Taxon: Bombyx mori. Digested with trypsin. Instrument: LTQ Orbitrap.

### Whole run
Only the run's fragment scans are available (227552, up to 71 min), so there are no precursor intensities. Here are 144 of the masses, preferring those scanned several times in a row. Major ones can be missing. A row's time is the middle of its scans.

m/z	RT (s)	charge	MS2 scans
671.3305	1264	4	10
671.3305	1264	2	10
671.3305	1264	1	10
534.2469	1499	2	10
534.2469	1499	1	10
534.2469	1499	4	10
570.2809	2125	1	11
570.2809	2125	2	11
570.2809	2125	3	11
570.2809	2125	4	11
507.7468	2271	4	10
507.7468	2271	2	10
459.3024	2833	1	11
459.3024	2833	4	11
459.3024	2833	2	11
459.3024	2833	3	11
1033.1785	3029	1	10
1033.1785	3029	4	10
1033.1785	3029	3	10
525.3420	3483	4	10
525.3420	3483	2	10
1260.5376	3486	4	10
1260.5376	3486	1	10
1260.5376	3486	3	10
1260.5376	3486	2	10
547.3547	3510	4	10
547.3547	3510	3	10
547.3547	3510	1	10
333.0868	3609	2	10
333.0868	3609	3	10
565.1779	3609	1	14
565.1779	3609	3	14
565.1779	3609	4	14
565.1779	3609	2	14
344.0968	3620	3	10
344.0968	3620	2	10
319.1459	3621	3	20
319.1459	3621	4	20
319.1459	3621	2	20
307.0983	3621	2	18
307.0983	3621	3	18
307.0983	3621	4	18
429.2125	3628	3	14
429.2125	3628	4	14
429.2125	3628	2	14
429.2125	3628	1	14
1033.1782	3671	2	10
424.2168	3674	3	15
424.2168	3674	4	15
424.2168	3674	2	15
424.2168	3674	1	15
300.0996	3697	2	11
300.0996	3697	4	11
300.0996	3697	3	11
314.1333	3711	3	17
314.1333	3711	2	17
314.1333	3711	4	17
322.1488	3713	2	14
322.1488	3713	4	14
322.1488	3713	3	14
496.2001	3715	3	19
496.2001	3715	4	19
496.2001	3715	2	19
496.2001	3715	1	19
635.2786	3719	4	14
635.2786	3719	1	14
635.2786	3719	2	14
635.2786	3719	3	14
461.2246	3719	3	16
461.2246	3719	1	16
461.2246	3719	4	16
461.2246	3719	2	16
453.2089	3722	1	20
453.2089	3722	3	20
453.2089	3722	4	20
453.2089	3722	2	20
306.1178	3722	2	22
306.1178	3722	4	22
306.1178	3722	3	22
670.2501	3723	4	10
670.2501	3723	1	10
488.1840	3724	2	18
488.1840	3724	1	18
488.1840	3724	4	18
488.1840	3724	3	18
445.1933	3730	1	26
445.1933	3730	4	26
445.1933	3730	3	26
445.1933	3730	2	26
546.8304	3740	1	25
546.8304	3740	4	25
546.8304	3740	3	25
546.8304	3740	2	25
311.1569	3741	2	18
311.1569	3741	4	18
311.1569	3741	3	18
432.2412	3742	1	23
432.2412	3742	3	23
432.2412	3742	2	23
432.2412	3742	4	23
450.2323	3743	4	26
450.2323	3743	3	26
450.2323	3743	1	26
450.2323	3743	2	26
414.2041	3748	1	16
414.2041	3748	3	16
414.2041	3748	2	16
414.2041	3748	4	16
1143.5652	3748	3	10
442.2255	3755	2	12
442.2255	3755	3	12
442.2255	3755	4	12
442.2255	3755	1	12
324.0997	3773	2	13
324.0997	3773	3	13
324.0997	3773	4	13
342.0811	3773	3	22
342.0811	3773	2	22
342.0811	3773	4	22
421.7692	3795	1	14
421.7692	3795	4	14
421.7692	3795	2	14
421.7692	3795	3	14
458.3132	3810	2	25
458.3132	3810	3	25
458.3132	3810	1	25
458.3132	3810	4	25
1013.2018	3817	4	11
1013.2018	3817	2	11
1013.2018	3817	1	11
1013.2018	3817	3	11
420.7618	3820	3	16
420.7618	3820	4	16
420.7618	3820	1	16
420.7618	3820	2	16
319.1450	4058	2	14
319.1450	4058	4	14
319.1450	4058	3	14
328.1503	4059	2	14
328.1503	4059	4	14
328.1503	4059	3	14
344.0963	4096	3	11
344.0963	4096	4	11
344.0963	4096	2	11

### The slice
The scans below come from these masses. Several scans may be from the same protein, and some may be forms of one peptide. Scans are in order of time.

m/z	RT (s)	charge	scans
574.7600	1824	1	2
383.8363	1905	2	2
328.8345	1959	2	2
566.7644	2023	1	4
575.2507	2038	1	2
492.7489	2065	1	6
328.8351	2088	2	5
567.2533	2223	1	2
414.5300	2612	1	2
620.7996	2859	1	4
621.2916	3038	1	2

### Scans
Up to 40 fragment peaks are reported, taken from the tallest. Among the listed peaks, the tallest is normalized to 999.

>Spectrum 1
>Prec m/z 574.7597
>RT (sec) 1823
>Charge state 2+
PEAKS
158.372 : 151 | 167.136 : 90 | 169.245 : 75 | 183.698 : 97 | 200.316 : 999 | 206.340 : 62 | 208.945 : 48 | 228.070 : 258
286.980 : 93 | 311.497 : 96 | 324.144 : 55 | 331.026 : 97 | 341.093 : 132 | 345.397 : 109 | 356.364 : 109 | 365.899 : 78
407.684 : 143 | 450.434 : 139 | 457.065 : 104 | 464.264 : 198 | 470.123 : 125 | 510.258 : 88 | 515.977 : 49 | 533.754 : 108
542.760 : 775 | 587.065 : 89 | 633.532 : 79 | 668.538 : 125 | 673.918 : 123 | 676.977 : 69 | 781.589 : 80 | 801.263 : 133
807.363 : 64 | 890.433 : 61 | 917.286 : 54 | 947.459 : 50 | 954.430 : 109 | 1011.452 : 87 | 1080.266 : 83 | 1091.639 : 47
Sequence: HGFEENLM(ox)R, probability 0.90
Peak identities:
* 807.363 = y6
* 954.430 = y7 +F
* 1011.452 = y8 +G
* 890.433 = y7-CH4SO
* 947.459 = y8-CH4SO
* 324.144 = b3-H2O
* 542.760 = precursor-CH4SO^2+

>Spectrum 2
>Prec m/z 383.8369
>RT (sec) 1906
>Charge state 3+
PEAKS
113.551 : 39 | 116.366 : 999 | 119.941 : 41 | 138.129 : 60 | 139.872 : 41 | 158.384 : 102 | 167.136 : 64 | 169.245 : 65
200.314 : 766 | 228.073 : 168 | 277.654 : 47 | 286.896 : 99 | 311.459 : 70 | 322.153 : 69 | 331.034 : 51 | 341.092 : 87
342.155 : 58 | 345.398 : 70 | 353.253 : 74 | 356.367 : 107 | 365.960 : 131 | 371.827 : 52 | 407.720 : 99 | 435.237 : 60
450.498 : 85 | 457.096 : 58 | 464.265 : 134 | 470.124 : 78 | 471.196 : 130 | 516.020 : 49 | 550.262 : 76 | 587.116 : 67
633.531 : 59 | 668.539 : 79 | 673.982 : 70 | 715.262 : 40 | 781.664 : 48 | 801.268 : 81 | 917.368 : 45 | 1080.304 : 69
Sequence: HGFEEN(deam)LM(ox)R, probability 0.75
Peak identities:
* 322.153 = y2 +M(ox)R
* 435.237 = y3 +L
* 550.262 = y4 +N(deam)
* 342.155 = b3 +HGF
* 471.196 = b4 +E
* 715.262 = b6 +EN(deam)

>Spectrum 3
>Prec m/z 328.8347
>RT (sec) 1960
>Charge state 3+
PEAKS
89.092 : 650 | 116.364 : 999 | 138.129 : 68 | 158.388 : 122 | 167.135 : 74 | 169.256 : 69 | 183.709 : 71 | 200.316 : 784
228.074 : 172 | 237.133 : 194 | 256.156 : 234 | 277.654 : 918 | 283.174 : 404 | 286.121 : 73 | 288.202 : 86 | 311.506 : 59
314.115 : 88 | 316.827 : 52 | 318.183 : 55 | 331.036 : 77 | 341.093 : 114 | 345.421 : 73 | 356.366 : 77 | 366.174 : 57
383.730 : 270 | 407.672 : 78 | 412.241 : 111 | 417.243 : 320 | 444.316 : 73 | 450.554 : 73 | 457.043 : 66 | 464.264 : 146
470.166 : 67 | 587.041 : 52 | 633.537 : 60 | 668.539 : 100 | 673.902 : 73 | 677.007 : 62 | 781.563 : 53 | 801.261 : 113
Sequence: C[+58.0055]GLVHELR, probability 0.90
Peak identities:
* 288.202 = y2 +LR
* 417.243 = y3 +E
* 277.654 = y4^2+ +H
* 383.730 = y6^2+ +LV
* 256.156 = y6^3+
* 412.241 = y7^2+ +G
* 318.183 = y5-H2O^2+
* 314.115 = b3-H2O
* 366.174 = int(VHE)

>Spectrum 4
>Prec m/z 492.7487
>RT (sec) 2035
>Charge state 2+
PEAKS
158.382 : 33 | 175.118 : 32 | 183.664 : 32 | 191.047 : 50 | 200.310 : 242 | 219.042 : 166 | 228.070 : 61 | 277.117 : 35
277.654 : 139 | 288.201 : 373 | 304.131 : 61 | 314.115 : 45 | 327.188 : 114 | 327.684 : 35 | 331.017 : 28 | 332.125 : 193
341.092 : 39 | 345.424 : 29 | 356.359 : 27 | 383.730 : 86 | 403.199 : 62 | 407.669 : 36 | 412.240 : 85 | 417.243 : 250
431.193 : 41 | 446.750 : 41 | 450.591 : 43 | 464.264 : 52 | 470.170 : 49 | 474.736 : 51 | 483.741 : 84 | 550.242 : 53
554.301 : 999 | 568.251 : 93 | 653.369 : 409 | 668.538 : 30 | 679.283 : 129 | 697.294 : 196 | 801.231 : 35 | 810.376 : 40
The same neutral mass as scan 3, in a different charge state. Shared peaks include scan 3's y2, y3, y4^2+, y6^2+ and y7^2+.
Sequence: C[+58.0055]GLVHELR, probability 0.90
Peak identities:
* 175.118 = y1 +R
* 288.201 = y2 +L
* 417.243 = y3 +E
* 554.301 = y4 +H
* 277.654 = y4^2+
* 653.369 = y5 +V
* 327.188 = y5^2+
* 383.730 = y6^2+ +L
* 412.240 = y7^2+ +G
* 219.042 = b2 +C[+58.0055]G
* 332.125 = b3 +L
* 431.193 = b4 +V
* 568.251 = b5 +H
* 697.294 = b6 +E
* 810.376 = b7 +L
* 314.115 = b3-H2O
* 550.242 = b5-H2O
* 679.283 = b6-H2O
* 191.047 = a2
* 304.131 = a3
* 403.199 = a4
* 483.741 = precursor-H2O^2+

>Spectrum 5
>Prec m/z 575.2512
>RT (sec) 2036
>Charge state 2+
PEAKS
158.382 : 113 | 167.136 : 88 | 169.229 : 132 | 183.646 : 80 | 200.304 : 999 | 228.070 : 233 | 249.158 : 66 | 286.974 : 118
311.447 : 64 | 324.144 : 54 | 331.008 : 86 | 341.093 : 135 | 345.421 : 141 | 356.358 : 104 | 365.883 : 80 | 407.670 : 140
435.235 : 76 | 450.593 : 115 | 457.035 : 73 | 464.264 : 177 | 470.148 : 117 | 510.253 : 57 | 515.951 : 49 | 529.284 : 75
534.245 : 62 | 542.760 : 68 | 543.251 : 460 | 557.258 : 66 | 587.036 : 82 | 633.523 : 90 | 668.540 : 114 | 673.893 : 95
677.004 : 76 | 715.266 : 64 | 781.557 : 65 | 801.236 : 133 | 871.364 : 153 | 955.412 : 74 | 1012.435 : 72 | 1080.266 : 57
Sequence: HGFEEN(deam)LM(ox)R, probability 0.55
Peak identities:
* 435.235 = y3 +LM(ox)R
* 955.412 = y7
* 1012.435 = y8 +G
* 715.266 = b6
* 324.144 = b3-H2O
* 543.251 = precursor-CH4SO^2+

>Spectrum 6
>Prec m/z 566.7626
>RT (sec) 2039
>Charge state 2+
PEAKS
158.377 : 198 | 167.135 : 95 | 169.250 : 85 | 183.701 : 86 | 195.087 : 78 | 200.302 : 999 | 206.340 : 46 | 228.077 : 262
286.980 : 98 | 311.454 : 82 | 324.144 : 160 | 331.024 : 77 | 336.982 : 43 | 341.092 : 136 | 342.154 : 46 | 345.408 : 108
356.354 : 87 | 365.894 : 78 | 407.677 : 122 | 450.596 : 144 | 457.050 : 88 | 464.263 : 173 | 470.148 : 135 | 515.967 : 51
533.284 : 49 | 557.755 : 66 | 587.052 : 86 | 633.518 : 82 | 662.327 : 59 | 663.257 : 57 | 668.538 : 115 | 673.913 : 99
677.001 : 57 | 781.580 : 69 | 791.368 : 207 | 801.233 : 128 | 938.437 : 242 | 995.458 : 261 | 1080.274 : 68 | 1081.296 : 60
Against scan 1, this peptide measures about 15.99 Da lighter. Moved by the same mass: that scan's y6 to 791.368, y7 to 938.437, y8 to 995.458.
Sequence: HGFEENLMR, probability 0.99
Peak identities:
* 533.284 = y4
* 662.327 = y5 +E
* 791.368 = y6 +E
* 938.437 = y7 +F
* 995.458 = y8 +G
* 195.087 = b2 +HG
* 342.154 = b3 +F
* 324.144 = b3-H2O
* 557.755 = precursor-H2O^2+

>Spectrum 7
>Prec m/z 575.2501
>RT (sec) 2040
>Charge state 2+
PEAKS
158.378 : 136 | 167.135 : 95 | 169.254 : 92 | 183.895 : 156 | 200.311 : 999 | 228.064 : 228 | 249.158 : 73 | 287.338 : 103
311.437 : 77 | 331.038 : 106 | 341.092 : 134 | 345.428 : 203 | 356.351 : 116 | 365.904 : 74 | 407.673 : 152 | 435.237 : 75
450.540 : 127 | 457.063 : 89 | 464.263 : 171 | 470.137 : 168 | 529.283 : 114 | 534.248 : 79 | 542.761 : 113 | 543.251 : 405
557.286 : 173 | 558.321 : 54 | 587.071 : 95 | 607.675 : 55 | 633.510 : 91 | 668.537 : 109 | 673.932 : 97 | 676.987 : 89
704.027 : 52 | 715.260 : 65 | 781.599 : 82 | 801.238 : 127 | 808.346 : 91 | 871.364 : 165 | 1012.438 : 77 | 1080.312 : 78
Sequence: HGFEEN(deam)LM(ox)R, probability 0.40
Peak identities:
* 435.237 = y3 +LM(ox)R
* 808.346 = y6 +EEN(deam)
* 1012.438 = y8 +GF
* 715.260 = b6
* 543.251 = precursor-CH4SO^2+

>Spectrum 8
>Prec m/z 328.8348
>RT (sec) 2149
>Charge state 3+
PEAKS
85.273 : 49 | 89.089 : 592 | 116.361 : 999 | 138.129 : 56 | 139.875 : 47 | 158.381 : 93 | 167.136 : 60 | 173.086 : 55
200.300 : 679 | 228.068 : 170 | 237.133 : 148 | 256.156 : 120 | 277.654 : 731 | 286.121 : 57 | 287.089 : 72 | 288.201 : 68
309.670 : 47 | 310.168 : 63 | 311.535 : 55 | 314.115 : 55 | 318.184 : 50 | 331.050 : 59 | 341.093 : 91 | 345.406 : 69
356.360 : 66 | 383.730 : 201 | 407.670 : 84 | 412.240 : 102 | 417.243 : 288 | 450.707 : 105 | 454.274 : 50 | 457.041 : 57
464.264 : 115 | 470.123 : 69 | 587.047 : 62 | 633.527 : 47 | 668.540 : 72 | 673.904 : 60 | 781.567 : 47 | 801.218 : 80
The same neutral mass as scan 4, at another charge, but 2 min later. The peaks in common include scan 4's y2, y3, y4^2+, y6^2+ and y7^2+.
Sequence: C[+58.0055]GLVHELR, probability 0.90
Peak identities:
* 288.201 = y2 +LR
* 417.243 = y3 +E
* 277.654 = y4^2+ +H
* 383.730 = y6^2+ +LV
* 256.156 = y6^3+
* 412.240 = y7^2+ +G
* 318.184 = y5-H2O^2+
* 314.115 = b3-H2O

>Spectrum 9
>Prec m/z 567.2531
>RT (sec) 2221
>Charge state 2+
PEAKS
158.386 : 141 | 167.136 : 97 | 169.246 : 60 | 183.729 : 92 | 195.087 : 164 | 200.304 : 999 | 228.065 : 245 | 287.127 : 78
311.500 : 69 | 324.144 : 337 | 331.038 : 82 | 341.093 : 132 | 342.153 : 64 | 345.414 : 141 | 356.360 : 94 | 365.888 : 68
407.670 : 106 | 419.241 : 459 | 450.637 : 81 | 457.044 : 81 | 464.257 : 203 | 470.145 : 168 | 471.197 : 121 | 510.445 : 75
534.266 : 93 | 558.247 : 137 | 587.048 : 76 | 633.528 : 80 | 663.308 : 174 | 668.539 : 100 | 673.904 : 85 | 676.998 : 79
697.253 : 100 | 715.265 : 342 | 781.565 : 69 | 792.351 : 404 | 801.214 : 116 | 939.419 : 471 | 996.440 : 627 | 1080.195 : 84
Compared with scan 6, the neutral mass is about 0.98 Da heavier. Recurring here: that scan's b2 and b3. Moved by the same mass: scan 6's y4 to 534.266, y5 to 663.308, y6 to 792.351, y7 to 939.419, y8 to 996.440.
Sequence: HGFEEN(deam)LMR, probability 0.99
Peak identities:
* 419.241 = y3 +LMR
* 534.266 = y4 +N(deam)
* 663.308 = y5 +E
* 792.351 = y6 +E
* 939.419 = y7 +F
* 996.440 = y8 +G
* 195.087 = b2 +HG
* 342.153 = b3 +F
* 471.197 = b4 +E
* 715.265 = b6 +EN(deam)
* 324.144 = b3-H2O
* 697.253 = b6-H2O
* 558.247 = precursor-H2O^2+

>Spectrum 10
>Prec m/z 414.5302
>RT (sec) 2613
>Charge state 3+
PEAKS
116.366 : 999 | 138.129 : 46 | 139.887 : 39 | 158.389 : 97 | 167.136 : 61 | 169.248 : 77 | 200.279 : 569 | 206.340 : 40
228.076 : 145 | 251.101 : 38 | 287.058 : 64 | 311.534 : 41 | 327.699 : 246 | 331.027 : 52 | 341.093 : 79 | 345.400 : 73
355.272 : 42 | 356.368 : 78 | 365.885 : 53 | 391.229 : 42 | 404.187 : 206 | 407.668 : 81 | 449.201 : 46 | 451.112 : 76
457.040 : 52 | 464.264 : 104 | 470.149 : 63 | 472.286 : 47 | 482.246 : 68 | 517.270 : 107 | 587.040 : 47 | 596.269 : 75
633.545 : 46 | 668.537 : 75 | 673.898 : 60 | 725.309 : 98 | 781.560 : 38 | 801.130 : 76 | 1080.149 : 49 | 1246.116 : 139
Sequence: DYGLFQ(deam)INDR, probability 0.85
Peak identities:
* 404.187 = y3 +NDR
* 517.270 = y4 +I
* 482.246 = y8^2+
* 449.201 = b4
* 596.269 = b5 +F
* 725.309 = b6 +Q(deam)
* 251.101 = a2

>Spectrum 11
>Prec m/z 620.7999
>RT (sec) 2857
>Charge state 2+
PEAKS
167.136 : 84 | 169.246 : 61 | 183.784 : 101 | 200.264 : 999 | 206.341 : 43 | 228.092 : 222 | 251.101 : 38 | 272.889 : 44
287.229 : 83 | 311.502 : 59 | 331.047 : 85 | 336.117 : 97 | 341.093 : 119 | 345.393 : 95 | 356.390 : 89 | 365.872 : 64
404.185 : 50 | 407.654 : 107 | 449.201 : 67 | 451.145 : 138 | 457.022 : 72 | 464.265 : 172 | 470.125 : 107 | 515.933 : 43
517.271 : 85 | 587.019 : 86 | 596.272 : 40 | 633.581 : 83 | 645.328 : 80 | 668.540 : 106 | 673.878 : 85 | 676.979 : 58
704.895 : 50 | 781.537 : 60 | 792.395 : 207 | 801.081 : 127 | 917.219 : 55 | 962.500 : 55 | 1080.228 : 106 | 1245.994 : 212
Relative to scan 10, the neutral mass is about 0.98 Da lighter. Recurring here: that scan's b4, b5, y3 and y4.
Sequence: DYGLFQINDR, probability 0.99
Peak identities:
* 404.185 = y3 +NDR
* 517.271 = y4 +I
* 645.328 = y5 +Q
* 792.395 = y6 +F
* 962.500 = y8 +GL
* 336.117 = b3 +DYG
* 449.201 = b4 +L
* 596.272 = b5 +F
* 251.101 = a2

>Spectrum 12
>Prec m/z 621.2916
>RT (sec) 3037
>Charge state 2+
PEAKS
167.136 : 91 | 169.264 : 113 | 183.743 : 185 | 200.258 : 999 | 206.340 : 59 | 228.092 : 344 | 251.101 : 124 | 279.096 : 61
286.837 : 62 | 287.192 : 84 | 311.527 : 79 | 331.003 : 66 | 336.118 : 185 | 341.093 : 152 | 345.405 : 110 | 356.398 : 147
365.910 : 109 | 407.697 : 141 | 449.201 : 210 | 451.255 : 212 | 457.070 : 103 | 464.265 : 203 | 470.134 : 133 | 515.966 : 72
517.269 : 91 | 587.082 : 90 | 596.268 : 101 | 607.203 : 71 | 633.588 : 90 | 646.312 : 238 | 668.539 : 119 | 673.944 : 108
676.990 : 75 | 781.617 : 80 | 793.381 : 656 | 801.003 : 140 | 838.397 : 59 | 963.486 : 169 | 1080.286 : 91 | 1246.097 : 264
Same neutral mass as scan 10, at another charge, but 7 min later. Shared peaks include that scan's b4, b5 and y4.
Sequence: DYGLFQ(deam)INDR, probability 0.98
Peak identities:
* 517.269 = y4
* 646.312 = y5 +Q(deam)
* 793.381 = y6 +F
* 963.486 = y8 +GL
* 279.096 = b2 +DY
* 336.118 = b3 +G
* 449.201 = b4 +L
* 596.268 = b5 +F
* 838.397 = b7 +Q(deam)I
* 251.101 = a2

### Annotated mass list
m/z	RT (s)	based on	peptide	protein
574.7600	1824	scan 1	HGFEENLM(ox)R	Lysozyme (P48816)
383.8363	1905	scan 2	HGFEEN(deam)LM(ox)R (uncertain)	Lysozyme (P48816), if the peptide is right
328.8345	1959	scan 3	C[+58.0055]GLVHELR	Lysozyme (P48816)
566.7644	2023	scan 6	HGFEENLMR	Lysozyme (P48816)
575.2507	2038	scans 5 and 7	HGFEEN(deam)LM(ox)R (uncertain)	Lysozyme (P48816), if the peptide is right
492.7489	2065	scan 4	C[+58.0055]GLVHELR	Lysozyme (P48816)
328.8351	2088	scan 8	C[+58.0055]GLVHELR	Lysozyme (P48816)
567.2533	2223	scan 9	HGFEEN(deam)LMR	Lysozyme (P48816)
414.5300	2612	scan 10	DYGLFQ(deam)INDR	Lysozyme (P48816)
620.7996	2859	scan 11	DYGLFQINDR	Lysozyme (P48816)
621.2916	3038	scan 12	DYGLFQ(deam)INDR	Lysozyme (P48816)

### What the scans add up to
- Scans 1, 3, 4, 6, 8, 9, 10, 11 and 12: 3 peptides of Lysozyme (P48816). These scans cover residues 24-31, 33-41 and 67-76 of its 137 residues. Scans 2, 5 and 7 may belong here too.